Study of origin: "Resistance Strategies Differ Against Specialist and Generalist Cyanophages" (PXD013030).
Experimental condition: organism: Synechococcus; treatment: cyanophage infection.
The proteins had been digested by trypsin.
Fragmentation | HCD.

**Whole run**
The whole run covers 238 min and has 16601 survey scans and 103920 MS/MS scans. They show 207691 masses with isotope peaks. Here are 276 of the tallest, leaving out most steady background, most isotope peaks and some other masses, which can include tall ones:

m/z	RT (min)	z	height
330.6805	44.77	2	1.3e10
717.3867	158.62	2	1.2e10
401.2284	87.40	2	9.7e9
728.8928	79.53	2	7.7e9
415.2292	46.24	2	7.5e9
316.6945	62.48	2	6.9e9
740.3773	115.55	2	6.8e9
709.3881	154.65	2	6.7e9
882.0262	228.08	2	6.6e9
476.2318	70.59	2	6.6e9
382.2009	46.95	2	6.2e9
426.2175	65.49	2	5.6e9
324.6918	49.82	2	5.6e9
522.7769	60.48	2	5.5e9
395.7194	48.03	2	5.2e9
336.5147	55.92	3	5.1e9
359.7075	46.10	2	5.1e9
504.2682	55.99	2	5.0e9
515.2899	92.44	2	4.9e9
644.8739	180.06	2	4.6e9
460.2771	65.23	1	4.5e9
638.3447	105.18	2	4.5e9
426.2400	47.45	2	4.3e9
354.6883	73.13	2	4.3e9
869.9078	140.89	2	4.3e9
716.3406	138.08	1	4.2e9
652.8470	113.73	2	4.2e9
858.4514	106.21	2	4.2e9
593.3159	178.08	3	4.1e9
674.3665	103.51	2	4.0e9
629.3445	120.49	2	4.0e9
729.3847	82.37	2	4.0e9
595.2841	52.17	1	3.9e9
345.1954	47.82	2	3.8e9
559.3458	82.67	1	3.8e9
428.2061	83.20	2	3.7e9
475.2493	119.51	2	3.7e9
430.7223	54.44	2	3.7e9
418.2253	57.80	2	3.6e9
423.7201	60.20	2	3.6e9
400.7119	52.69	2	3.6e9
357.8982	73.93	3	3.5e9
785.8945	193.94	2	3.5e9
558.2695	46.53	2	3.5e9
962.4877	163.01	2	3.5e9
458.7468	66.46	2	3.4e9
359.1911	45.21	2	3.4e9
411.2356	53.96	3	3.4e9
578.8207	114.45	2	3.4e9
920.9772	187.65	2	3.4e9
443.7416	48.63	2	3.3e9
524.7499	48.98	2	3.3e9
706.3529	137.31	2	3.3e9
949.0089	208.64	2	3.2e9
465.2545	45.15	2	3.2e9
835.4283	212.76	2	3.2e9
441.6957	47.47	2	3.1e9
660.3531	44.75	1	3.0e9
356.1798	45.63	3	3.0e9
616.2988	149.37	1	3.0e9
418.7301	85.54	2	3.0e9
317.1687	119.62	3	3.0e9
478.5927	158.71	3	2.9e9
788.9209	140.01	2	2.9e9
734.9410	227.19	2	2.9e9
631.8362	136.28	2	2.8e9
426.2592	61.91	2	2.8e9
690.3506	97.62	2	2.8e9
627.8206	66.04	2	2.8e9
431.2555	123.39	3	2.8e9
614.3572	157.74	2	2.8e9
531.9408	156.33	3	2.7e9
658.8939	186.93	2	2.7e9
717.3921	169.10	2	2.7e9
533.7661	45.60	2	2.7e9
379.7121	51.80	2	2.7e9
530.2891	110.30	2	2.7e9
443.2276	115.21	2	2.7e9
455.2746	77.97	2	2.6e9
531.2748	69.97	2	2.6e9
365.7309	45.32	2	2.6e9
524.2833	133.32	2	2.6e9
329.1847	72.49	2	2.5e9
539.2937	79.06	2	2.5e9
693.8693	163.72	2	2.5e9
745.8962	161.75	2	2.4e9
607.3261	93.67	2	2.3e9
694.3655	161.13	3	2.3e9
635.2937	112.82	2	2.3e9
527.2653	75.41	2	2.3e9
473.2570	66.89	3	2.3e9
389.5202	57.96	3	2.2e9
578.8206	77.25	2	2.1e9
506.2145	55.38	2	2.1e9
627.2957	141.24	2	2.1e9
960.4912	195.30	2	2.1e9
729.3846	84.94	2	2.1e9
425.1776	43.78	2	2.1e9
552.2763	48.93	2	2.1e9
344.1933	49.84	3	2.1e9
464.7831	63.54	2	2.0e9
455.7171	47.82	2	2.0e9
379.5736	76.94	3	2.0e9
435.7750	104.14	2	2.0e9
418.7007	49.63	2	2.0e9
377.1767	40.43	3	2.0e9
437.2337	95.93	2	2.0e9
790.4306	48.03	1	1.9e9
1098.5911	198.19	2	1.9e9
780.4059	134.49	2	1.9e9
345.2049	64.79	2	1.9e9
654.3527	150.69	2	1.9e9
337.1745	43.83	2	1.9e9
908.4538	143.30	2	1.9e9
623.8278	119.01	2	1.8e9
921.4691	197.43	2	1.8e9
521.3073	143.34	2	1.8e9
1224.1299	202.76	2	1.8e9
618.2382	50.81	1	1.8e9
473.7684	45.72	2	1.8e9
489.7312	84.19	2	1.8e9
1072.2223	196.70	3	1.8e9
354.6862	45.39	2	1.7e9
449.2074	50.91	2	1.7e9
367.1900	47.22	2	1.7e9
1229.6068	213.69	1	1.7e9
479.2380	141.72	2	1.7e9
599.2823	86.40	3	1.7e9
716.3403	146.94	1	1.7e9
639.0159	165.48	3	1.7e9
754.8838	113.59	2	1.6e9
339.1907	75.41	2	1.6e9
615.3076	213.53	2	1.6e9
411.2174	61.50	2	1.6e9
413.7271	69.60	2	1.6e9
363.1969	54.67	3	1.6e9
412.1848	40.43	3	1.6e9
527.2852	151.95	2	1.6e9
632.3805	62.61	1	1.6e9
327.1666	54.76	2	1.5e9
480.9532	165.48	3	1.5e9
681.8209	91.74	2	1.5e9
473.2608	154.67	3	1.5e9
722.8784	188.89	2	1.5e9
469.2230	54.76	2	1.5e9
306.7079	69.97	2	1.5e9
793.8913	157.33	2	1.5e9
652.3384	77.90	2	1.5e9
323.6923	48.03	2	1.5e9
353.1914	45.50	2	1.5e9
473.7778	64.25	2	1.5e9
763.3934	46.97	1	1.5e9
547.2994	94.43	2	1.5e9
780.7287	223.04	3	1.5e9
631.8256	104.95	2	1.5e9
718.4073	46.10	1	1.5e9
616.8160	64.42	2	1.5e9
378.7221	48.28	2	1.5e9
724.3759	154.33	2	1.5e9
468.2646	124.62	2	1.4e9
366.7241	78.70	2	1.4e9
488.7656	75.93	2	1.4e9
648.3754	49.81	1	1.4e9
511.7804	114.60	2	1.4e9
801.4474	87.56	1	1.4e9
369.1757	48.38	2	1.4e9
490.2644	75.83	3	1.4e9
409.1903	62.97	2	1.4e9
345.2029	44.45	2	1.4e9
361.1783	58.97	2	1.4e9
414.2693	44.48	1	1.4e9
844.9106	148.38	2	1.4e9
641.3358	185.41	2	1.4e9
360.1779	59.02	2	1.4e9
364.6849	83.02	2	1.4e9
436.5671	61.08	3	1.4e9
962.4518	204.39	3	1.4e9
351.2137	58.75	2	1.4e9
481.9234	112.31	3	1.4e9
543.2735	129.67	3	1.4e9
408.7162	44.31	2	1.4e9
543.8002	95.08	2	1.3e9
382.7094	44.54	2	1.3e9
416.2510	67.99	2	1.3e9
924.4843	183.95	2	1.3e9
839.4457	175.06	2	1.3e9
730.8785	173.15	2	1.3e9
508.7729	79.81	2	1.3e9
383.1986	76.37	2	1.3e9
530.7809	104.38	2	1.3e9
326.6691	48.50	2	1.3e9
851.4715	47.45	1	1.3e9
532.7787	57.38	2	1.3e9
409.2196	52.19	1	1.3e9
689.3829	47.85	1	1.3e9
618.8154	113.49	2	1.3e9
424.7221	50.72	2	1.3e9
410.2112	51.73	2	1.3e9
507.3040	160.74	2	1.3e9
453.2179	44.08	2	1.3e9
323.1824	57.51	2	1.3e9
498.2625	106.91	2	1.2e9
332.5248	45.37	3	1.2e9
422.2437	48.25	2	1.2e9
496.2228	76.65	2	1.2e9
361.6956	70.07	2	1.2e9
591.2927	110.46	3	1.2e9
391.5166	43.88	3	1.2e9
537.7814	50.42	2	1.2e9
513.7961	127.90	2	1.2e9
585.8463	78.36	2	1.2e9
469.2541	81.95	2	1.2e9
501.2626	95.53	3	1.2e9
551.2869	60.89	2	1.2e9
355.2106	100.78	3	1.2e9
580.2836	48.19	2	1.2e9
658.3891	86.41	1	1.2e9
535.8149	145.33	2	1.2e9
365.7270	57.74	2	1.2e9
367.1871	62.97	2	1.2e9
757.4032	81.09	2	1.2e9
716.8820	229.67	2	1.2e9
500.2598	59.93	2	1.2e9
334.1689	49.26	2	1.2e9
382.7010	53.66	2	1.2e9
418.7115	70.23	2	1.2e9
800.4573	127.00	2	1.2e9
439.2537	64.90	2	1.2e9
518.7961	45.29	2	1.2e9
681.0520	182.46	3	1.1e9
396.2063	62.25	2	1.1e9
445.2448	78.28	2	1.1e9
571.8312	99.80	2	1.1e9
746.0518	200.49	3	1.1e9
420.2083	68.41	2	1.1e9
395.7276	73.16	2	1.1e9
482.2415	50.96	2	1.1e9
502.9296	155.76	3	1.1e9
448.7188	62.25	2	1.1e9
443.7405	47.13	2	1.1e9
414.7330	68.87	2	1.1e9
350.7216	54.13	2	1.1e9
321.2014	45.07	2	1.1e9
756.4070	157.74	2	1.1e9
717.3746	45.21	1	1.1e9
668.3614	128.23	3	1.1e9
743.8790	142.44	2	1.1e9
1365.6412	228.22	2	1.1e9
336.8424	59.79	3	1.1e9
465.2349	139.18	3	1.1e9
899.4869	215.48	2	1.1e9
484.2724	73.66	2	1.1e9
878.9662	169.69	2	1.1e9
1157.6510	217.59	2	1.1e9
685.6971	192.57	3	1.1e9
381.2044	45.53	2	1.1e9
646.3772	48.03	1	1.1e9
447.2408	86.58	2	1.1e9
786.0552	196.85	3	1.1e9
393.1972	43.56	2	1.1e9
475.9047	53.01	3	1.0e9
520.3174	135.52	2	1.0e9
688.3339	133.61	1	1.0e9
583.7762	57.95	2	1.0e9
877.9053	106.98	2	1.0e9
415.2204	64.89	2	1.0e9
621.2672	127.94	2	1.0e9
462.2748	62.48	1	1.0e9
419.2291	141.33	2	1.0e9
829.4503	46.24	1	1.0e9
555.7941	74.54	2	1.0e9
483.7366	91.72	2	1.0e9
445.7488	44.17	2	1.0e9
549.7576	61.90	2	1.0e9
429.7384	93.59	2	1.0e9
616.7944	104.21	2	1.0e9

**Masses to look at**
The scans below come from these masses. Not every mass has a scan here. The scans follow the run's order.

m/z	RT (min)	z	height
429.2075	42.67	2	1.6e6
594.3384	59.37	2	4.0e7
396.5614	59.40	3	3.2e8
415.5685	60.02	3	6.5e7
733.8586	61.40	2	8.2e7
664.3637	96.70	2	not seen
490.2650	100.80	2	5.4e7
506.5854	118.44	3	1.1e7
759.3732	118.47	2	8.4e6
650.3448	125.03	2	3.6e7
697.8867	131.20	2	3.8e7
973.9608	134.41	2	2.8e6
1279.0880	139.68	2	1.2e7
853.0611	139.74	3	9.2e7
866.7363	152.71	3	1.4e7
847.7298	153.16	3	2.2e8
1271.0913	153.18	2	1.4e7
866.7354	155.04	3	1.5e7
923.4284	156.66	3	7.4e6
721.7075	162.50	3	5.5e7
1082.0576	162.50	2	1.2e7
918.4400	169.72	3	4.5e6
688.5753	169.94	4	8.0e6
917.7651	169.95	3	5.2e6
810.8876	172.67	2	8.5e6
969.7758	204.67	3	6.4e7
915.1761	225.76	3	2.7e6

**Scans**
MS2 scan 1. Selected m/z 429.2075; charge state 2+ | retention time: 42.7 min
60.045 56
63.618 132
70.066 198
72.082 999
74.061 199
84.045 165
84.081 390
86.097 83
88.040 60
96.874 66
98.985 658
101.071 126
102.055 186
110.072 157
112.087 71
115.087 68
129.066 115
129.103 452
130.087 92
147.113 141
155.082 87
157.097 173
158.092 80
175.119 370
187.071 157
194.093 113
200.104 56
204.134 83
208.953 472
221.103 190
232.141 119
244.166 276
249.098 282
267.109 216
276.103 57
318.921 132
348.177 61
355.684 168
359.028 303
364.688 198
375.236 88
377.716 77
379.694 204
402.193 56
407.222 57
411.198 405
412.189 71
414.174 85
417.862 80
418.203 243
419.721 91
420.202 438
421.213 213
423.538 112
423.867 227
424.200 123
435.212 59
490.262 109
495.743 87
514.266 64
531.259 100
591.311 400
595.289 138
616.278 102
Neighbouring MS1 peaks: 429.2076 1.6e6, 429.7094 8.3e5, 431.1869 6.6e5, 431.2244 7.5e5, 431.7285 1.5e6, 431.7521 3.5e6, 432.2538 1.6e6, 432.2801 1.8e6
Top candidate: EHTDTVR
P(correct): 85%
Alternative assignments: none found
Peak labels: y1 (175.119), y3 (375.236), y4 (490.262), y5 (591.311), y6^2 (364.688), b2 (267.109), y1-NH3 (158.092), y6-H2O^2 (355.684), b2-H2O (249.098), a1 (102.055), p-H2O^2 (420.202), imm(V) (72.082), imm(T) (74.061), imm(E-H2O) (84.045), imm(D) (88.040), imm(H) (110.072), imm(R-NH3) (112.087)

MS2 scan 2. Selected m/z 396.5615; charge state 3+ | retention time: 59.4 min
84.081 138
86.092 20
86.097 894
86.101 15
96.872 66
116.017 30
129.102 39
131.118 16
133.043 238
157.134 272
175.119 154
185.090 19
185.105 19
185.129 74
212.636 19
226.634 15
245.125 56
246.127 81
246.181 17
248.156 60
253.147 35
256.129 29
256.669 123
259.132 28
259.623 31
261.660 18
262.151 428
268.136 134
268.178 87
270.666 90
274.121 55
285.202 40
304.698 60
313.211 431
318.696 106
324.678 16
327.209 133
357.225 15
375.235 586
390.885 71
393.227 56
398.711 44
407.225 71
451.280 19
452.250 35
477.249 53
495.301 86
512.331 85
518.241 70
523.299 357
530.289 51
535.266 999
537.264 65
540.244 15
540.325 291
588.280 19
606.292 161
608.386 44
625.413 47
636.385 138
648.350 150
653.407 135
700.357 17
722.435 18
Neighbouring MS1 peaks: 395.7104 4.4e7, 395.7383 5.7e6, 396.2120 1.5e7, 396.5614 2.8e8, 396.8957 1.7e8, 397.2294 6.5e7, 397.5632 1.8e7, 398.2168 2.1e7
Top candidate: KRPSALC(cam)LSR
P(correct): 99%
Alternative assignments: none found
Peak labels: y1 (175.119), y2 (262.151), y3 (375.235), y4 (535.266), y4^2 (268.136), y5 (648.350), y5^2 (324.678), y9^2 (530.289), b2 (285.202), b5 (540.325), b5^2 (270.666), b6 (653.407), b6^2 (327.209), b7^2 (407.225), y2-NH3 (245.125), y3-H2O (357.225), y4-NH3 (518.241), y4-H2O^2 (259.132), y4-NH3^2 (259.623), b2-NH3 (268.178), b4-H2O (451.280), b4-NH3^2 (226.634), b5-NH3 (523.299), b5-H2O^2 (261.660), b6-NH3 (636.385), b6-NH3^2 (318.696), b7-NH3^2 (398.711), a5 (512.331), a6 (625.413), p-NH3^3 (390.885), int(AL-CO) (157.134), int(PS) (185.090), int(AL) (185.129), int(LC(cam)-CO) (246.127), int(PSA) (256.129), int(LC(cam)) (274.121), imm(K-NH3) (84.081), imm(L/I) (86.097), imm(C(cam)) (133.043)

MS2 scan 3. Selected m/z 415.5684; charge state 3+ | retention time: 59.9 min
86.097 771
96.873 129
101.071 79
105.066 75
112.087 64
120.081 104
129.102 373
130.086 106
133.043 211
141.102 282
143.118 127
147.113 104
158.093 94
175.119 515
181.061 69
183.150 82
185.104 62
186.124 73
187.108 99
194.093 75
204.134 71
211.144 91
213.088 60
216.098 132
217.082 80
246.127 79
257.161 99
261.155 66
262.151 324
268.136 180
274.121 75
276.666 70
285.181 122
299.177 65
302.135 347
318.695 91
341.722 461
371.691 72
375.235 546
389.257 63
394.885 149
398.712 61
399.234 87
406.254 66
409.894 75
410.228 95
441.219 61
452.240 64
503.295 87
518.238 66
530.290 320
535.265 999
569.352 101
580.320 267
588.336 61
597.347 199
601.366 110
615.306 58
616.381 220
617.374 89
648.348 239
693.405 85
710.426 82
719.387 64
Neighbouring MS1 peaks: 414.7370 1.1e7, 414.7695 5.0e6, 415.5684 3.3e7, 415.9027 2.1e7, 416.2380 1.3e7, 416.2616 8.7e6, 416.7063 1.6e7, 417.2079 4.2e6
Against scan 2, this peptide measures about 57.02 Da heavier. Shared peaks include that scan's y1, y2, y3, y4, y4^2, y5 and y9^2. Moved by the same mass, divided by the ion's charge: scan 2's b5 to 597.347, b5^2 to 299.177, b6 to 710.426.
Top candidate: (cam)-KRPSALC(cam)LSR
P(correct): 75%
Alternative assignments: K(cam)RPSALC(cam)LSR (15%)
Positional isomers that this scan does not fully resolve.
Peak labels, assuming the first: y1 (175.119), y2 (262.151), y3 (375.235), y4 (535.265), y4^2 (268.136), y5 (648.348), y6 (719.387), y8^2 (452.240), y9^2 (530.290), b1 (186.124), b5 (597.347), b5^2 (299.177), b6 (710.426), y1-NH3 (158.093), y4-NH3 (518.238), b5-NH3 (580.320), b6-NH3 (693.405), a5 (569.352), p-NH3^3 (409.894), int(LC(cam)-CO) (246.127), int(LC(cam)) (274.121), imm(L/I) (86.097), imm(R-NH3) (112.087), imm(C(cam)) (133.043), p-NH3^3 M+1 (410.228)

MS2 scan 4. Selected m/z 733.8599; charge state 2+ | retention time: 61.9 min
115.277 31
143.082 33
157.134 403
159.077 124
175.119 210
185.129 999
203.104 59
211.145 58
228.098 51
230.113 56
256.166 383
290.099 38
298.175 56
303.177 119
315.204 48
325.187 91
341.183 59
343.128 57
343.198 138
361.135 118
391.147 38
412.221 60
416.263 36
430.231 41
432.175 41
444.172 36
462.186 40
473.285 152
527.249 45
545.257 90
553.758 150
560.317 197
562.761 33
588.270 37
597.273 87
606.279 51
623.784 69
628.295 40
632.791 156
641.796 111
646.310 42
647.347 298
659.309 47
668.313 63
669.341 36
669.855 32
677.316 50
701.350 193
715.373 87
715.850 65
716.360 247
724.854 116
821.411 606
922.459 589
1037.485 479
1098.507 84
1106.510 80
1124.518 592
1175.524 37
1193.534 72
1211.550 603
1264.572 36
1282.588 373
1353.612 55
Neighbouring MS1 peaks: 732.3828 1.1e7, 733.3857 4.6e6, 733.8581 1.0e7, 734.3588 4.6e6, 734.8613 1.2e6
Top candidate: LAASSDTSSSSGLQR
P(correct): 99%
Alternative assignments: none found
Peak labels: y1 (175.119), y2 (303.177), y3 (416.263), y4 (473.285), y5 (560.317), y6 (647.347), y8 (821.411), y9 (922.459), y10 (1037.485), y11 (1124.518), y11^2 (562.761), y12 (1211.550), y12^2 (606.279), y13 (1282.588), y13^2 (641.796), y14^2 (677.316), b2 (185.129), b3 (256.166), b4 (343.198), b5 (430.231), b6 (545.257), b7 (646.310), y11-H2O (1106.510), y11-H2O^2 (553.758), y12-H2O (1193.534), y12-H2O^2 (597.273), y13-H2O (1264.572), y13-H2O^2 (632.791), y14-H2O^2 (668.313), b4-H2O (325.187), b5-H2O (412.221), b6-H2O (527.249), b7-H2O (628.295), a2 (157.134), a4 (315.204), p-H2O^2 (724.854), int(AA) (143.082), int(AS) (159.077), int(AAS) (230.113), int(SSD) (290.099), int(ASSD) (361.135), int(SSDT) (391.147)

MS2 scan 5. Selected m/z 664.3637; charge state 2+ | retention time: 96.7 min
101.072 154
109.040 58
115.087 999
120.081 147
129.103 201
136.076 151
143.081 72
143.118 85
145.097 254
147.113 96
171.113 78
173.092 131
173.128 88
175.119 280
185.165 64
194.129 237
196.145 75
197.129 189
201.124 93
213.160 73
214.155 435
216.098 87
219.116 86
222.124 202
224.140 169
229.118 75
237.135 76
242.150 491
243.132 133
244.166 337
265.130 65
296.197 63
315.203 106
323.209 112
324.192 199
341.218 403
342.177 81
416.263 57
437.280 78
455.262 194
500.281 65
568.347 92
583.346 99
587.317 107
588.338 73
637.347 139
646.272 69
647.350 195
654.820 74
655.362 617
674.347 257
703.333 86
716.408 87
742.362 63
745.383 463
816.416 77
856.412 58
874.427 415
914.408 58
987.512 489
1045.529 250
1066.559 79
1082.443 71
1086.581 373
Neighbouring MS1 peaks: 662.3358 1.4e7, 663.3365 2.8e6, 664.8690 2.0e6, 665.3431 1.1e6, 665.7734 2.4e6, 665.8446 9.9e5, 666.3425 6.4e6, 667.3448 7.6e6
Top candidate: QLVLEASSGGAAPK
P(correct): 99%
Alternative assignments: none found
Peak labels: y1 (147.113), y2 (244.166), y3 (315.203), y6 (500.281), y7 (587.317), y8 (674.347), y9 (745.383), y10 (874.427), y11 (987.512), y12 (1086.581), b2 (242.150), b3 (341.218), b5 (583.346), y1-H2O (129.103), y10-H2O (856.412), b2-H2O (224.140), b3-H2O (323.209), b3-NH3 (324.192), b4-NH3 (437.280), b12-H2O (1066.559), a1 (101.072), a2 (214.155), p-H2O^2 (655.362), int(AA-CO) (115.087), int(AA) (143.081), int(LV-CO) (185.165), int(LV) (213.160), int(LE) (243.132)

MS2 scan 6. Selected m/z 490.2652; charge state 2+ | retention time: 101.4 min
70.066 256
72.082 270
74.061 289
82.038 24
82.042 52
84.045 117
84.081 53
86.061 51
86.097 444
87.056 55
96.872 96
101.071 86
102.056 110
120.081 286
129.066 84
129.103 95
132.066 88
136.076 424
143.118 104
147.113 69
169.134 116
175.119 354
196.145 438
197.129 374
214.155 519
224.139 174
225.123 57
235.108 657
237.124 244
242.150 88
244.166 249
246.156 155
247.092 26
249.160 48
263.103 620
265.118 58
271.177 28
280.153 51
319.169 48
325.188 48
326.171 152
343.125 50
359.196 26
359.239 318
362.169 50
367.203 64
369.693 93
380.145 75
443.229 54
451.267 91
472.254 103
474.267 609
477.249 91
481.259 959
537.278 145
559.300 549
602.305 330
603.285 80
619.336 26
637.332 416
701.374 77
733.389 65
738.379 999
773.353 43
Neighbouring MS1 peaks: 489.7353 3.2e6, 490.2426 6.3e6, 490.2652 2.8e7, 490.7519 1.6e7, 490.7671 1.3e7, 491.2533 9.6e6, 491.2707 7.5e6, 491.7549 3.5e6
Top candidate: QITYDLAR
P(correct): 99%
Alternative assignments: none found
Peak labels: y1 (175.119), y2 (246.156), y3 (359.239), y4 (474.267), y5 (637.332), y5^2 (319.169), y6 (738.379), y6^2 (369.693), b2 (242.150), b2-H2O (224.139), b2-NH3 (225.123), b3-H2O (325.188), b3-NH3 (326.171), a1 (101.071), a2 (214.155), p-H2O^2 (481.259), int(TY-CO) (237.124), int(TY) (265.118), int(TYD) (380.145), imm(T) (74.061), imm(Q-NH3) (84.045), imm(L/I) (86.097), imm(Y) (136.076)

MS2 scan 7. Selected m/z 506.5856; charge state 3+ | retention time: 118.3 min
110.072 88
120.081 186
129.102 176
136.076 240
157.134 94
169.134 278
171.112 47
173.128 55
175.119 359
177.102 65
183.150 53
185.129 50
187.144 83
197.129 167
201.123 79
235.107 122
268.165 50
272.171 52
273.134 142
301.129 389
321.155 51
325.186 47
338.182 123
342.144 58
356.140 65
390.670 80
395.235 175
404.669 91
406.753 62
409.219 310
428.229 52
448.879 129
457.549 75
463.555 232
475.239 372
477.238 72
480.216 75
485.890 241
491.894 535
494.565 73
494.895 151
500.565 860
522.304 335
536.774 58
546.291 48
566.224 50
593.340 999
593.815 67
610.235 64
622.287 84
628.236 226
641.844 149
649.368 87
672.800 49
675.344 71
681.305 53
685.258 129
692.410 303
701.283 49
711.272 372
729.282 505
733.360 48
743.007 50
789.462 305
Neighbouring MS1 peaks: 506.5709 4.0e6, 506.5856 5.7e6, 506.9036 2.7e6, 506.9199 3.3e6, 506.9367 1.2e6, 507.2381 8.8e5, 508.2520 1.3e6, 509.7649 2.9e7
Top candidate: HYPDDTPVAIAYR
P(correct): 99%
Alternative assignments: none found
Peak labels: y1 (175.119), y2 (338.182), y3 (409.219), y4 (522.304), y5 (593.340), y6 (692.410), y7 (789.462), y7^2 (395.235), b2 (301.129), b5 (628.236), b6 (729.282), y2-NH3 (321.155), b6-H2O (711.272), b6-H2O^2 (356.140), b7-H2O^2 (404.669), a2 (273.134), int(AI-CO) (157.134), int(PV-CO) (169.134), int(VA) (171.112), int(AI) (185.129), int(PV) (197.129), int(AY) (235.107), int(PVA) (268.165), imm(H) (110.072), imm(Y) (136.076)

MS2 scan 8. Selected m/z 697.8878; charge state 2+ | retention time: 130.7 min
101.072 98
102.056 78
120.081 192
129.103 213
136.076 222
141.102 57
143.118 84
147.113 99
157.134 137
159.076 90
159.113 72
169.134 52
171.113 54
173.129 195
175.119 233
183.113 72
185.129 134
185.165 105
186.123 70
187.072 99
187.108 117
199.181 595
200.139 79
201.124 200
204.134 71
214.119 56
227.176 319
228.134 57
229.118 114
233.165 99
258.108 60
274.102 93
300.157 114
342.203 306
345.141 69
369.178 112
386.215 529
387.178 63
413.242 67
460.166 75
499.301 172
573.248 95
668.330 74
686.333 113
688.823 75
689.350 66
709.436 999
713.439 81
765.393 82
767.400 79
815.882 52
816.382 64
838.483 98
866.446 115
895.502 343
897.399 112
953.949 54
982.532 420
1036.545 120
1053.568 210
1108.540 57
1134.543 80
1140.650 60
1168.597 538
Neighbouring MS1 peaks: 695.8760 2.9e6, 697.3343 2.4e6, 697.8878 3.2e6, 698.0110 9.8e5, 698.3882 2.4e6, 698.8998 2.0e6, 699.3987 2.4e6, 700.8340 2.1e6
Top candidate: ILDASGEPILPNR
P(correct): 99%
Alternative assignments: none found
Peak labels: y1 (175.119), y3 (386.215), y4 (499.301), y6 (709.436), y7 (838.483), y8 (895.502), y9 (982.532), y10 (1053.568), y11 (1168.597), b2 (227.176), b3 (342.203), b4 (413.242), b7 (686.333), y10-NH3 (1036.545), b7-H2O (668.330), a2 (199.181), int(AS) (159.076), int(DA) (187.072), int(LD-CO) (201.124), int(LD) (229.118), int(DAS) (274.102), int(LDA) (300.157), int(ASGE) (345.141), imm(E) (102.056)

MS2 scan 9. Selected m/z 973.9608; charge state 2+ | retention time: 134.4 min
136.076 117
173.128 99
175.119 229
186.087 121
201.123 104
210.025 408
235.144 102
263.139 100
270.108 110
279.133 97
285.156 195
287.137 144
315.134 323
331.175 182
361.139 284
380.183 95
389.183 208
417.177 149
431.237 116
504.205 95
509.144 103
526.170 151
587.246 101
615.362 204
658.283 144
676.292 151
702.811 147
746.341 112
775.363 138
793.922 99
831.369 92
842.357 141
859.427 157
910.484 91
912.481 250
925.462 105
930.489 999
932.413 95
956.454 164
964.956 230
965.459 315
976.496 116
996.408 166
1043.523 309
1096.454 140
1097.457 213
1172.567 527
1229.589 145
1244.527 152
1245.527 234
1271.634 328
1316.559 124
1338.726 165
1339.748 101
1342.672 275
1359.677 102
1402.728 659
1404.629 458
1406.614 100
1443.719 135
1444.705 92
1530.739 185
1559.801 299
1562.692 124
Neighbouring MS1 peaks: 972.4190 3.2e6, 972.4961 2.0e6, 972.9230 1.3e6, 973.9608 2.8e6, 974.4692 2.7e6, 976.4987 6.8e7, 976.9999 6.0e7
Top candidate: PDGFSTAVEANQDALQQR
P(correct): 99%
Alternative assignments: none found
Peak labels: y1 (175.119), y3 (431.237), y5 (615.362), y9 (1043.523), y10 (1172.567), y11 (1271.634), y12 (1342.672), y13 (1443.719), y14 (1530.739), b3 (270.108), b4 (417.177), b5 (504.205), b7 (676.292), b8 (775.363), b6-H2O (587.246), b7-H2O (658.283), a4 (389.183), p-H2O^2 (964.956), p-NH3^2 (965.459)

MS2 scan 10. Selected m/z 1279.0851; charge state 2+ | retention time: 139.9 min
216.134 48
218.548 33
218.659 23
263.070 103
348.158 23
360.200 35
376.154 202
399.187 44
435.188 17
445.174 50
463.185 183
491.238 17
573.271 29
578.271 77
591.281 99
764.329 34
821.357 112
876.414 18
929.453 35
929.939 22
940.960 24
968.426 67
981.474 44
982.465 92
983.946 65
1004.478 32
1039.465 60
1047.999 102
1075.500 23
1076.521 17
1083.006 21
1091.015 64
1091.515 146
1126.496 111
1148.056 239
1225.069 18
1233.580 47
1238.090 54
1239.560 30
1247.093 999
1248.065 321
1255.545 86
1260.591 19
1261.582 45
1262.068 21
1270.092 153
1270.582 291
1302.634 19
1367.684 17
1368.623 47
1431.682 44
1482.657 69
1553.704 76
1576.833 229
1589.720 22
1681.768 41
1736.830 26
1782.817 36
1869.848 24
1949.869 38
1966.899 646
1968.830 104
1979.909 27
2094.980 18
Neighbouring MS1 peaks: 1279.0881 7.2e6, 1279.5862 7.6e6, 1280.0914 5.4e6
Top candidate: M(ox)DLSKPSTQANLESAFGGESMANR
P(correct): 99%
Alternative assignments: none found
Peak labels: y3 (360.200), y4 (491.238), y5 (578.271), y7 (764.329), y8 (821.357), y9 (968.426), y10 (1039.465), y11 (1126.496), y12 (1255.545), y13 (1368.623), y14 (1482.657), y15 (1553.704), y16 (1681.768), y17 (1782.817), y18 (1869.848), y19 (1966.899), y19^2 (983.946), y20 (2094.980), y20^2 (1047.999), y21^2 (1091.515), y22^2 (1148.056), b2 (263.070), b3 (376.154), b4 (463.185), b5 (591.281), b8 (876.414), b9 (1004.478), b10 (1075.500), b12 (1302.634), b13 (1431.682), b16 (1736.830), b19 (1979.909), y19-NH3 (1949.869), y21-NH3^2 (1083.006), b4-CH4SO (399.187), b4-H2O (445.174), b5-H2O (573.271), b13-CH4SO (1367.684), a3 (348.158), a4 (435.188), p-CH4SO^2 (1247.093), p-H2O^2 (1270.092), p-NH3^2 (1270.582), int(SK) (216.134)

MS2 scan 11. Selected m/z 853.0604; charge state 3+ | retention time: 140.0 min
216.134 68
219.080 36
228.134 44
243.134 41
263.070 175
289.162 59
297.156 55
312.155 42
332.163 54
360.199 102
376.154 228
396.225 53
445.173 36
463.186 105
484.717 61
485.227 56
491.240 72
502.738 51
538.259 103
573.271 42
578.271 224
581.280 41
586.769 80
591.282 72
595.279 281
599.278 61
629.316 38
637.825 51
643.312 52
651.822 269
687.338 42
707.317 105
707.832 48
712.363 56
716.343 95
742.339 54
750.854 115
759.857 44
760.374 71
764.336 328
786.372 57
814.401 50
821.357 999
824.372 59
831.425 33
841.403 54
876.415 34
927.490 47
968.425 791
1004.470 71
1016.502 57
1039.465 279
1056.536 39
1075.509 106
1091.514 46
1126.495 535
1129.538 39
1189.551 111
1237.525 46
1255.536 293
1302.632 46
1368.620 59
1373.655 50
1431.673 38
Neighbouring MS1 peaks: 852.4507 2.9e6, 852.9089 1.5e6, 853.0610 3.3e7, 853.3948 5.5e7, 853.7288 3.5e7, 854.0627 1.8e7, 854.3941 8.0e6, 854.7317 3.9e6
Same neutral mass as scan 10, at another charge and at about the same time. The peaks in common include that scan's y7, y8, y9, y10, y11, y12, y13 and y21^2.
Top candidate: M(ox)DLSKPSTQANLESAFGGESMANR
P(correct): 99%
Alternative assignments: none found
Peak labels: y2 (289.162), y3 (360.199), y4 (491.240), y5 (578.271), y6 (707.317), y7 (764.336), y8 (821.357), y9 (968.425), y9^2 (484.717), y10 (1039.465), y11 (1126.495), y12 (1255.536), y13 (1368.620), y21^2 (1091.514), b2 (263.070), b3 (376.154), b4 (463.186), b5 (591.282), b8 (876.415), b9 (1004.470), b9^2 (502.738), b10 (1075.509), b10^2 (538.259), b11 (1189.551), b11^2 (595.279), b12 (1302.632), b12^2 (651.822), b13 (1431.673), b13^2 (716.343), b14^2 (759.857), y12-H2O (1237.525), b3-CH4SO (312.155), b4-H2O (445.173), b5-H2O (573.271), b11-NH3^2 (586.769), b12-NH3^2 (643.312), b13-NH3^2 (707.832), b14-H2O^2 (750.854), b15-H2O^2 (786.372), int(SK) (216.134), int(SM) (219.080), int(NL) (228.134), int(LE) (243.134), int(PSTQAN) (599.278)

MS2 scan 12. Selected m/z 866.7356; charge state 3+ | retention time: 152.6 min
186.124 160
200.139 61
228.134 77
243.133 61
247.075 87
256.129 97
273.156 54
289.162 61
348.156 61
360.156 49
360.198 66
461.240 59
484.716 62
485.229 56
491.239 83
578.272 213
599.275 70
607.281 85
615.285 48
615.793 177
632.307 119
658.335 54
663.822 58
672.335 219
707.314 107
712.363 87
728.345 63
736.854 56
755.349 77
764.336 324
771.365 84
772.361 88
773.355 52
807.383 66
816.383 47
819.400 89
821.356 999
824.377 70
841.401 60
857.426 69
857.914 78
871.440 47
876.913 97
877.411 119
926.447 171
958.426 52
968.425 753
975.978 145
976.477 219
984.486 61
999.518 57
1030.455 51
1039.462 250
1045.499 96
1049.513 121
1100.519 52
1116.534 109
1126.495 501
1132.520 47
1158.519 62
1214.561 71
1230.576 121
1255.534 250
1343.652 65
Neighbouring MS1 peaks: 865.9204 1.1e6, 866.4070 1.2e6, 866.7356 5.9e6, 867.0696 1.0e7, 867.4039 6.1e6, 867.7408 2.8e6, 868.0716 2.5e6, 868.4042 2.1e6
Relative to scan 11, this peptide measures about 41.03 Da heavier. The peaks in common include scan 11's y6, y7, y8, y9, y9^2, y10, y11 and y12. Shifted by that mass, divided by the ion's charge: scan 11's b5 to 632.307, b9 to 1045.499, b10 to 1116.534, b11 to 1230.576, b11^2 to 615.793.
Top candidate: MDLSK(cam)PSTQANLESAFGGESMANR
P(correct): 70%
Alternative assignments: none found
Peak labels: y2 (289.162), y3 (360.198), y4 (491.239), y5 (578.272), y6 (707.314), y7 (764.336), y8 (821.356), y9 (968.425), y9^2 (484.716), y10 (1039.462), y11 (1126.495), y12 (1255.534), b2 (247.075), b3 (360.156), b5 (632.307), b9 (1045.499), b10 (1116.534), b11 (1230.576), b11^2 (615.793), b12 (1343.652), b12^2 (672.335), b13^2 (736.854), b5-NH3 (615.285), b11-NH3^2 (607.281), b12-NH3^2 (663.822), b13-NH3^2 (728.345), b14-H2O^2 (771.365), b15-NH3^2 (807.383), int(NL-CO) (200.139), int(NL) (228.134), int(LE) (243.133), int(SK(cam)) (273.156), int(PSTQAN) (599.275)

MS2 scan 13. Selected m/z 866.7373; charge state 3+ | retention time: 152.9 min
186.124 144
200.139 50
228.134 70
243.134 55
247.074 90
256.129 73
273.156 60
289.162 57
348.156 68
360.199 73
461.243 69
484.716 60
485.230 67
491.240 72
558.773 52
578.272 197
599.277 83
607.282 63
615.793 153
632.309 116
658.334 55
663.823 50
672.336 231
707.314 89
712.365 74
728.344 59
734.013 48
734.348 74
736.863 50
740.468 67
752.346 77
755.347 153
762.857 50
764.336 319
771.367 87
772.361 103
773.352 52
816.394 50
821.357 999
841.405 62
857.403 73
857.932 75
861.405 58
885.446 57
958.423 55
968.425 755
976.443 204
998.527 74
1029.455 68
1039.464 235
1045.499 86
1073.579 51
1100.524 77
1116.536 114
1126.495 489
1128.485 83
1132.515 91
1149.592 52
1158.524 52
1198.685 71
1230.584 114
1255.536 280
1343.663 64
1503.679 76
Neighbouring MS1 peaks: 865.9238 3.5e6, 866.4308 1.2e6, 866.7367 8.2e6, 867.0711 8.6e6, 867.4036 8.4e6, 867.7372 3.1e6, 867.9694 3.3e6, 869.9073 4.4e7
Compared with scan 11, the neutral mass is about 41.03 Da heavier. Shared peaks include that scan's y6, y7, y8, y9, y9^2, y10, y11 and y12. Moved by the same mass, divided by the ion's charge: that scan's b5 to 632.309, b9 to 1045.499, b10 to 1116.536, b10^2 to 558.773, b11 to 1230.584.
Top candidate: MDLSK(cam)PSTQANLESAFGGESMANR
P(correct): 70%
Alternative assignments: none found
Peak labels: y2 (289.162), y3 (360.199), y4 (491.240), y5 (578.272), y6 (707.314), y7 (764.336), y8 (821.357), y9 (968.425), y9^2 (484.716), y10 (1039.464), y11 (1126.495), y12 (1255.536), b2 (247.074), b5 (632.309), b7 (816.394), b9 (1045.499), b10 (1116.536), b10^2 (558.773), b11 (1230.584), b11^2 (615.793), b12 (1343.663), b12^2 (672.336), b13^2 (736.863), b11-NH3^2 (607.282), b12-NH3^2 (663.823), b13-NH3^2 (728.344), b14-H2O^2 (771.367), int(NL-CO) (200.139), int(NL) (228.134), int(LE) (243.134), int(SK(cam)) (273.156), int(PSTQAN) (599.277)

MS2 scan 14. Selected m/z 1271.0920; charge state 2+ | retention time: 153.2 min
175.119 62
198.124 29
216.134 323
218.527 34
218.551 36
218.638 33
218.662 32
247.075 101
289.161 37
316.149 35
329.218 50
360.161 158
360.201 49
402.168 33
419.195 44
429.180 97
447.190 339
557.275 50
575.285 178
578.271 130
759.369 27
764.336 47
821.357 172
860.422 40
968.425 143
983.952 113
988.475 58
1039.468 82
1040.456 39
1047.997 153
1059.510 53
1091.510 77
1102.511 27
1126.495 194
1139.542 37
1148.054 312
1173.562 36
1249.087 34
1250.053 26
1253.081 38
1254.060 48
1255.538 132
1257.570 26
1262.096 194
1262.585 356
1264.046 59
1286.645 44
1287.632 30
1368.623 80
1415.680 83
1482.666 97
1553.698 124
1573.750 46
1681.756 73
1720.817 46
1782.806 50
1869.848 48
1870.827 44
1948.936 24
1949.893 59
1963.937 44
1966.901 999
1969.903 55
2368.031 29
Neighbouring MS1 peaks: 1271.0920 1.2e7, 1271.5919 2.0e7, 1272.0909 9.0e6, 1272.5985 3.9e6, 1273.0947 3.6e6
Compared with scan 10, this peptide measures about 15.99 Da lighter. Shared peaks include scan 10's y15, y16, y17, y18, y19, y19^2, y20^2 and y22^2. Moved by the same mass: scan 10's b3 to 360.161, b4 to 447.190, b5 to 575.285, b8 to 860.422, b9 to 988.475.
Top candidate: MDLSKPSTQANLESAFGGESMANR
P(correct): 99%
Alternative assignments: none found
Peak labels: y1 (175.119), y2 (289.161), y3 (360.201), y5 (578.271), y7 (764.336), y8 (821.357), y9 (968.425), y10 (1039.468), y11 (1126.495), y12 (1255.538), y13 (1368.623), y14 (1482.666), y15 (1553.698), y16 (1681.756), y17 (1782.806), y18 (1869.848), y19 (1966.901), y19^2 (983.952), y20^2 (1047.997), y22^2 (1148.054), b2 (247.075), b3 (360.161), b4 (447.190), b5 (575.285), b7 (759.369), b8 (860.422), b9 (988.475), b10 (1059.510), b11 (1173.562), b12 (1286.645), b13 (1415.680), b15 (1573.750), b16 (1720.817), y22-NH3^2 (1139.542), b4-H2O (429.180), b5-H2O (557.275), a4 (419.195), p-H2O^2 (1262.096), p-NH3^2 (1262.585), int(SK-H2O) (198.124), int(SK) (216.134), int(DLS) (316.149), int(LSK) (329.218)

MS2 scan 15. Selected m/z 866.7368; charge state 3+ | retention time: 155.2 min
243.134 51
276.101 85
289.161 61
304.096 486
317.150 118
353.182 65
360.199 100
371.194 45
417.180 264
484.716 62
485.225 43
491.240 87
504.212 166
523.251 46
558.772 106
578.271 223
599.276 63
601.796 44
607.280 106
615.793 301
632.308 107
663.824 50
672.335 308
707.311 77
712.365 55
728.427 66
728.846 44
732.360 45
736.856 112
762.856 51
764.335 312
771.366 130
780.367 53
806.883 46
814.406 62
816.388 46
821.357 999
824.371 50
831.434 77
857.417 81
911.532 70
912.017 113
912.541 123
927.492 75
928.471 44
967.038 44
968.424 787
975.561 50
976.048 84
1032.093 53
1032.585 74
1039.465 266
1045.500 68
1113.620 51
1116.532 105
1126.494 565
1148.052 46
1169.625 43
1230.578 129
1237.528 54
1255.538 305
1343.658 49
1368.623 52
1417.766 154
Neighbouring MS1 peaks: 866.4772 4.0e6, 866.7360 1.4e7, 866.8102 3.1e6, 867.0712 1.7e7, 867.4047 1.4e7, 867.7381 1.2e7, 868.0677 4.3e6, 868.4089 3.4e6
Top candidate: (cam)-MDLSKPSTQANLESAFGGESMANR
P(correct): 50%
Alternative assignments: M(cam)DLSKPSTQANLESAFGGESMANR (15%); MD(cam)LSKPSTQANLESAFGGESMANR (5%)
Positional isomers that this scan does not fully resolve.
Peak labels, assuming the first: y2 (289.161), y3 (360.199), y4 (491.240), y5 (578.271), y6 (707.311), y7 (764.335), y8 (821.357), y9 (968.424), y9^2 (484.716), y10 (1039.465), y11 (1126.494), y12 (1255.538), y13 (1368.623), y22^2 (1148.052), b2 (304.096), b3 (417.180), b4 (504.212), b5 (632.308), b7 (816.388), b9 (1045.500), b9^2 (523.251), b10 (1116.532), b10^2 (558.772), b11 (1230.578), b11^2 (615.793), b12 (1343.658), b12^2 (672.335), b13^2 (736.856), b14^2 (780.367), y12-H2O (1237.528), b11-NH3^2 (607.280), b12-NH3^2 (663.824), b14-H2O^2 (771.366), b15-H2O^2 (806.883), a2 (276.101), int(LE) (243.134), int(PSTQAN) (599.276)

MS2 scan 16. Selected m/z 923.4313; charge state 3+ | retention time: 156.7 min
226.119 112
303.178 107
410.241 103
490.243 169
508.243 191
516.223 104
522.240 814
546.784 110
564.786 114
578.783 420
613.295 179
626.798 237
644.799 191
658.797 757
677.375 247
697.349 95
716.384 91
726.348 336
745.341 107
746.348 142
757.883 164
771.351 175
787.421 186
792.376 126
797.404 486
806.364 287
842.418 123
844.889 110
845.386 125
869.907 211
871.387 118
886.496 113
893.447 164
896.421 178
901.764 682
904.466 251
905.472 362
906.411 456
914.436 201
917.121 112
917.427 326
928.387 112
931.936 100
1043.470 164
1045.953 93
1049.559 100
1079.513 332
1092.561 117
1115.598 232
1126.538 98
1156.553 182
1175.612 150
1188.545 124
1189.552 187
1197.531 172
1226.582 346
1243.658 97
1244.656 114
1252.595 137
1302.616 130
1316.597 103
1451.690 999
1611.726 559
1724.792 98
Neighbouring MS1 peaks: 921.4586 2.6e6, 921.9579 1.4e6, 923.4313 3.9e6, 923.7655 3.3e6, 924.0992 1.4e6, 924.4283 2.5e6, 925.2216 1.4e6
Top candidate: RM(ox)PDYINHIC(cam)PQFGETDINFQR with an M+1 precursor
P(correct): 95%
Alternative assignments: RMP(ox)DYINHIC(cam)PQFGETDINFQR with an M+1 precursor (5%)
Positional isomers that this scan does not fully resolve.
Peak labels, assuming the first: y2 (303.178), y5 (677.375), y7 (893.447), y9 (1079.513), y10 (1226.582), y12 (1451.690), y12^2 (726.348), y13 (1611.726), y13^2 (806.364), y14 (1724.792), y18^2 (1126.538), b4 (516.223), b6 (792.376), b7 (906.411), b8 (1043.470), b8^2 (522.240), b9 (1156.553), b9^2 (578.783), b10 (1316.597), b10^2 (658.797), b12^2 (771.351), b13^2 (844.889), b17^2 (1045.953), b7-CH4SO (842.418), b9-CH4SO (1092.561), b10-CH4SO (1252.595), p-CH4SO^3 (901.764), p-NH3^3 (917.427), int(PQ) (226.119), b13^2 M+1 (845.386)

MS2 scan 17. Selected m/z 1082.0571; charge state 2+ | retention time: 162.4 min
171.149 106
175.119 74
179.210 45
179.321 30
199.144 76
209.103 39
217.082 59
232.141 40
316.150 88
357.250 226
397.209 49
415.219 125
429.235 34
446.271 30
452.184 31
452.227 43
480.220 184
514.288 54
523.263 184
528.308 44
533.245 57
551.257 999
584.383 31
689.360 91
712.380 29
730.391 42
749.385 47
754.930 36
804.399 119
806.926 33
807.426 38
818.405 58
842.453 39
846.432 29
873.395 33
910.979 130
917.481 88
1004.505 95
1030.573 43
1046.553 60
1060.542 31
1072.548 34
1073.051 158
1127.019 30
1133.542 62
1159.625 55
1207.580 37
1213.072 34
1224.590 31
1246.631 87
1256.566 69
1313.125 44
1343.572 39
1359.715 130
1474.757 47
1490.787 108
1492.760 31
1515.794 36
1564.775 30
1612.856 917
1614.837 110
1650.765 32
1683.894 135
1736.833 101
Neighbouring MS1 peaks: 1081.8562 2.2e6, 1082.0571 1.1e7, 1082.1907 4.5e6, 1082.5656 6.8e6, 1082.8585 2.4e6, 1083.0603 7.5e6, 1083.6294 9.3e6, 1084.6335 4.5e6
Top candidate: VGADHAPGVLLESVEGGETLGR
P(correct): 99%
Alternative assignments: none found
Peak labels: y1 (175.119), y2 (232.141), y4 (446.271), y7 (689.360), y8 (818.405), y10 (1004.505), y11 (1133.542), y13 (1359.715), y15 (1515.794), y16 (1612.856), y16^2 (806.926), y17 (1683.894), y17^2 (842.453), y18^2 (910.979), b5 (480.220), b6 (551.257), b9 (804.399), b10 (917.481), b11 (1030.573), b12 (1159.625), b13 (1246.631), b15 (1474.757), b6-H2O (533.245), a5 (452.227), a6 (523.263), p-H2O^2 (1073.051), int(HA) (209.103), int(ES) (217.082), int(ESV) (316.150), int(LESV) (429.235), y16^2 M+1 (807.426)

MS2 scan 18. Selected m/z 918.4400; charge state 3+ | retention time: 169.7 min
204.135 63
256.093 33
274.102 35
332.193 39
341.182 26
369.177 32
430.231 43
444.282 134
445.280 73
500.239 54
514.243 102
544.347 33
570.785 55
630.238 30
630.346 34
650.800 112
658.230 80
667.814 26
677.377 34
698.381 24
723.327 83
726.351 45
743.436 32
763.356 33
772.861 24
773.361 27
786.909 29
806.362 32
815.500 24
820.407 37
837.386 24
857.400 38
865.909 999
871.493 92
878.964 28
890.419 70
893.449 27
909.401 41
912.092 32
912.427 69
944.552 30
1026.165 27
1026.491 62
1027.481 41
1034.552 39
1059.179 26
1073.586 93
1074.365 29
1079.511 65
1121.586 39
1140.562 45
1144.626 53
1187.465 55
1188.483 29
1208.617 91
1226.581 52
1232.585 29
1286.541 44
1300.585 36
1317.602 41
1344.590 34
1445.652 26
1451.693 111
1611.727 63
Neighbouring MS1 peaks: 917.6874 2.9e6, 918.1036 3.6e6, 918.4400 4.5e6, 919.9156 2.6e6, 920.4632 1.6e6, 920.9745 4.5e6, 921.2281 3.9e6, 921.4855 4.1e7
Top candidate: RMPDYINHIC(cam)PQFGETDINFQR with an M+2 precursor
P(correct): 90%
Alternative assignments: none found
Peak labels: y5 (677.377), y7 (893.449), y9 (1079.511), y10 (1226.581), y12 (1451.693), y12^2 (726.351), y13 (1611.727), y13^2 (806.362), b7 (890.419), b8 (1027.481), b8^2 (514.243), b9 (1140.562), b9^2 (570.785), b10 (1300.585), b10^2 (650.800), b12^2 (763.356), p-NH3^3 (912.092), p-NH3^3 M+1 (912.427)

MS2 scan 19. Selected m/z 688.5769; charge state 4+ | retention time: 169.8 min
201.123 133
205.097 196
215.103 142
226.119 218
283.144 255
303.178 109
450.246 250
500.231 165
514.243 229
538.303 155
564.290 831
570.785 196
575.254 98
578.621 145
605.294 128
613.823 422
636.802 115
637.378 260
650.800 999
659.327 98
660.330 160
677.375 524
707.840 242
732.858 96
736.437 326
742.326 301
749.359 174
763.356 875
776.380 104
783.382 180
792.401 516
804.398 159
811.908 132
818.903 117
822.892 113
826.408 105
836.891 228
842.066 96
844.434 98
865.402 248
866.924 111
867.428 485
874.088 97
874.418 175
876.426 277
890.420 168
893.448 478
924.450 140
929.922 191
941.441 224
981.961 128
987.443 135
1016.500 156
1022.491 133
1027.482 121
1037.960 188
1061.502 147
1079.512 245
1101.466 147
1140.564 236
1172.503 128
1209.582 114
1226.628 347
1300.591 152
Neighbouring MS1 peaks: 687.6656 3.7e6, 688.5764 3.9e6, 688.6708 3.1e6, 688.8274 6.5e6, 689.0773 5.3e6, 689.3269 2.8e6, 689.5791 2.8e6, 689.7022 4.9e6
Top candidate: RMPDYINHIC(cam)PQFGETDINFQR
P(correct): 99%
Alternative assignments: none found
Peak labels: y2 (303.178), y3 (450.246), y4 (564.290), y5 (677.375), y6 (792.401), y7 (893.448), y8 (1022.491), y9 (1079.512), b4 (500.231), b6 (776.380), b7 (890.420), b8 (1027.482), b8^2 (514.243), b9 (1140.564), b9^2 (570.785), b10 (1300.591), b10^2 (650.800), b12^2 (763.356), b13^2 (836.891), b14^2 (865.402), b15^2 (929.922), b17^2 (1037.960), y7-NH3 (876.426), y9-H2O (1061.502), int(FG) (205.097), int(PQ) (226.119)

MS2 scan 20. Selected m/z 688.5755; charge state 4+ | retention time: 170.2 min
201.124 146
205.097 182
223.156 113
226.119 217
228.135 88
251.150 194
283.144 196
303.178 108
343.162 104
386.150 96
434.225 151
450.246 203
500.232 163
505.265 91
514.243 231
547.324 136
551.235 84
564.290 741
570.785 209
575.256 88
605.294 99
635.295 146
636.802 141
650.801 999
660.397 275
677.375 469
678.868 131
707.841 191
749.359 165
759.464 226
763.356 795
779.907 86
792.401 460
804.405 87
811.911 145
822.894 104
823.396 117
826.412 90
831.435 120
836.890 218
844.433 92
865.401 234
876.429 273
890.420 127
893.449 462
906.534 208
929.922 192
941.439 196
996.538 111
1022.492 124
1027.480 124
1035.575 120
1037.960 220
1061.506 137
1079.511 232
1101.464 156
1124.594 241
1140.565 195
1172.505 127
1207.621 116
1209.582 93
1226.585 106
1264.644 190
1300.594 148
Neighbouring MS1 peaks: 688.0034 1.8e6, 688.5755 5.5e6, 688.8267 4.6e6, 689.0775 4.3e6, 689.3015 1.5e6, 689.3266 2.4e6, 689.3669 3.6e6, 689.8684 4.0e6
The same precursor as scan 19 and at about the same time. Shared peaks include that scan's y2, y3, y4, y5, y6, y7, y8 and y9.
Top candidate: RMPDYINHIC(cam)PQFGETDINFQR
P(correct): 99%
Alternative assignments: none found
Peak labels: y2 (303.178), y3 (450.246), y4 (564.290), y5 (677.375), y6 (792.401), y7 (893.449), y8 (1022.492), y9 (1079.511), y10 (1226.585), b4 (500.232), b7 (890.420), b8 (1027.480), b8^2 (514.243), b8^3 (343.162), b9 (1140.565), b9^2 (570.785), b10 (1300.594), b10^2 (650.801), b12^2 (763.356), b13^2 (836.890), b14^2 (865.401), b15^2 (929.922), b17^2 (1037.960), y7-NH3 (876.429), y9-H2O (1061.506), int(FG) (205.097), int(HI-CO) (223.156), int(PQ) (226.119), int(IN) (228.135), int(HI) (251.150), int(C(cam)PQ) (386.150)

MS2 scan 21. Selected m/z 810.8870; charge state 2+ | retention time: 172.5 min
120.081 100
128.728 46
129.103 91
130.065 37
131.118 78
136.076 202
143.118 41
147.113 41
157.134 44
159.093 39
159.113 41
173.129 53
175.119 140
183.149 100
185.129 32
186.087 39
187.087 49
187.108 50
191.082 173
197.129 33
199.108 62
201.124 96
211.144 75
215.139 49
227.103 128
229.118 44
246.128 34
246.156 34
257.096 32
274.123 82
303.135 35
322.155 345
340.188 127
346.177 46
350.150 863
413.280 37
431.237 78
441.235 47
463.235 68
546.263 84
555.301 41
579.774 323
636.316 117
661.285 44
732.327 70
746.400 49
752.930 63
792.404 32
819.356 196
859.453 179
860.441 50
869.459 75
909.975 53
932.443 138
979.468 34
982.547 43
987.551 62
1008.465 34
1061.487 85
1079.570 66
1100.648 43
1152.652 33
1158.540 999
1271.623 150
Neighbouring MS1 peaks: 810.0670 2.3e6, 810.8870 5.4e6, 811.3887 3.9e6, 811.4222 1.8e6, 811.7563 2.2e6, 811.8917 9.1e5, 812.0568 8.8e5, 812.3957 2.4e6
Top candidate: YWLPELSADDNAAR
P(correct): 99%
Alternative assignments: none found
Peak labels: y1 (175.119), y2 (246.156), y4 (431.237), y5 (546.263), y6 (661.285), y7 (732.327), y8 (819.356), y9 (932.443), y10 (1061.487), y11 (1158.540), y11^2 (579.774), y12 (1271.623), y12^2 (636.316), b2 (350.150), b3 (463.235), a2 (322.155), int(LS-CO) (173.129), int(LP-CO) (183.149), int(NA) (186.087), int(PE-CO) (199.108), int(LS) (201.124), int(LP) (211.144), int(PE) (227.103), int(LPE) (340.188), imm(Y) (136.076), imm(W) (159.093)
Probably mixed in: LC(cam)PIETPEGPNAGLINSLATHAR, 3+, precursor 811.09. Ions: b2 (274.123), y5 (555.301), y8 (869.459), y9 (982.547), y11 (1152.652)

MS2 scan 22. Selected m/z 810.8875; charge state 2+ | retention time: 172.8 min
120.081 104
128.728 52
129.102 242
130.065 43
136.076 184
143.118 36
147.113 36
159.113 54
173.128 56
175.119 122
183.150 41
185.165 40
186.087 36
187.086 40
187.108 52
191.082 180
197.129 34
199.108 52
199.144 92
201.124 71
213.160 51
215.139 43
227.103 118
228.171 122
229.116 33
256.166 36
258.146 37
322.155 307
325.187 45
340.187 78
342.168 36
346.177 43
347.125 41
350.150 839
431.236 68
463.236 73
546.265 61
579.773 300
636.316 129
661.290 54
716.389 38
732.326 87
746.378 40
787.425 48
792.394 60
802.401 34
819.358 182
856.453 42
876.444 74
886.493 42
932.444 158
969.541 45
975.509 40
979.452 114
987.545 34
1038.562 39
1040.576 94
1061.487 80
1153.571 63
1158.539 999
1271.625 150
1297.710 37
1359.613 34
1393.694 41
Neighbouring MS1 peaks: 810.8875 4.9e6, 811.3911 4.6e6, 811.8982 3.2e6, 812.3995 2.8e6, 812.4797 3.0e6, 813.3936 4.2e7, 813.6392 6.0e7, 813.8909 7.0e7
Same precursor as scan 21 and at about the same time. Shared peaks include scan 21's y7, y8, y9, y10, y11, y11^2, y12 and y12^2.
Top candidate: YWLPELSADDNAAR
P(correct): 99%
Alternative assignments: none found
Peak labels: y1 (175.119), y4 (431.236), y5 (546.265), y6 (661.290), y7 (732.326), y8 (819.358), y9 (932.444), y10 (1061.487), y11 (1158.539), y11^2 (579.773), y12 (1271.625), y12^2 (636.316), b2 (350.150), b3 (463.236), a2 (322.155), int(LS-CO) (173.128), int(NA) (186.087), int(PE-CO) (199.108), int(LS) (201.124), int(PE) (227.103), int(LPE) (340.187), imm(Y) (136.076)

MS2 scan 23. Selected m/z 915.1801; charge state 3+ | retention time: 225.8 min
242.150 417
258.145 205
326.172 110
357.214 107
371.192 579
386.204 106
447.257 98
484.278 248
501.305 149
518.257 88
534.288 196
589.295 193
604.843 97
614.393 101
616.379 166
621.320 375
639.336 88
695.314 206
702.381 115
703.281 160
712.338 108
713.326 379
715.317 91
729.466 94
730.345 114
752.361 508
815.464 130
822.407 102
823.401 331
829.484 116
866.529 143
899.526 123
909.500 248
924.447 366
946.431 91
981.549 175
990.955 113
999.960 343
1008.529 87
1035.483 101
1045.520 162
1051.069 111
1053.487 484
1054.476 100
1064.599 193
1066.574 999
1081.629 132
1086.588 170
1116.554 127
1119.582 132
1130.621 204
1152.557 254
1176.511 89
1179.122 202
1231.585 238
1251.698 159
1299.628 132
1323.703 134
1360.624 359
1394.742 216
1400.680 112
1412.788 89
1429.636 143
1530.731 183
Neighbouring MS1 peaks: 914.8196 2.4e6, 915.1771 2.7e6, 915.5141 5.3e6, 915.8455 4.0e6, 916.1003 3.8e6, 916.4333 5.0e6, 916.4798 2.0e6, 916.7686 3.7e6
Top candidate: IQELKPDLEIAVADNLDHLTQLVR
P(correct): 90%
Alternative assignments: none found
Peak labels: y5 (616.379), y6 (729.466), y7 (866.529), y8 (981.549), y10^2 (604.843), y11 (1323.703), y12 (1394.742), y20^2 (1130.621), b2 (242.150), b3 (371.192), b4 (484.278), b9 (1066.574), b21^2 (1179.122), p-NH3^3 (909.500), int(PDL) (326.172), int(PDLEIA) (639.336)

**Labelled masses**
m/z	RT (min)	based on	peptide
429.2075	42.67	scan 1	EHTDTVR
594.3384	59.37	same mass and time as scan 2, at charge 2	KRPSALC(cam)LSR
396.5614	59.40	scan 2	KRPSALC(cam)LSR
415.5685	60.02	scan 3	(cam)-KRPSALC(cam)LSR (site uncertain)
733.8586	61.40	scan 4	LAASSDTSSSSGLQR
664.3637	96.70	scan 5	QLVLEASSGGAAPK
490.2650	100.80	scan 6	QITYDLAR
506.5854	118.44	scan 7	HYPDDTPVAIAYR
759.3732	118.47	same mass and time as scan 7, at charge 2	HYPDDTPVAIAYR
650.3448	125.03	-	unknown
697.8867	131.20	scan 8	ILDASGEPILPNR
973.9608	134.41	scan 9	PDGFSTAVEANQDALQQR
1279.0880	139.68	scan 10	M(ox)DLSKPSTQANLESAFGGESMANR
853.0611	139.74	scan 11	M(ox)DLSKPSTQANLESAFGGESMANR
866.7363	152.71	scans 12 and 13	MDLSK(cam)PSTQANLESAFGGESMANR (uncertain)
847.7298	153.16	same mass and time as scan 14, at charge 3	MDLSKPSTQANLESAFGGESMANR
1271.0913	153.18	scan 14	MDLSKPSTQANLESAFGGESMANR
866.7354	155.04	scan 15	(cam)-MDLSKPSTQANLESAFGGESMANR (only a guess)
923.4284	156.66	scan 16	RM(ox)PDYINHIC(cam)PQFGETDINFQR with an M+1 precursor (site uncertain)
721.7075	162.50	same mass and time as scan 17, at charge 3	VGADHAPGVLLESVEGGETLGR
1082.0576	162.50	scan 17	VGADHAPGVLLESVEGGETLGR
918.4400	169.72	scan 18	RMPDYINHIC(cam)PQFGETDINFQR with an M+2 precursor
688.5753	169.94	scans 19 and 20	RMPDYINHIC(cam)PQFGETDINFQR
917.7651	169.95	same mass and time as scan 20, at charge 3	RMPDYINHIC(cam)PQFGETDINFQR
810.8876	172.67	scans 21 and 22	YWLPELSADDNAAR
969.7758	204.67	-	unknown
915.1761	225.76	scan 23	IQELKPDLEIAVADNLDHLTQLVR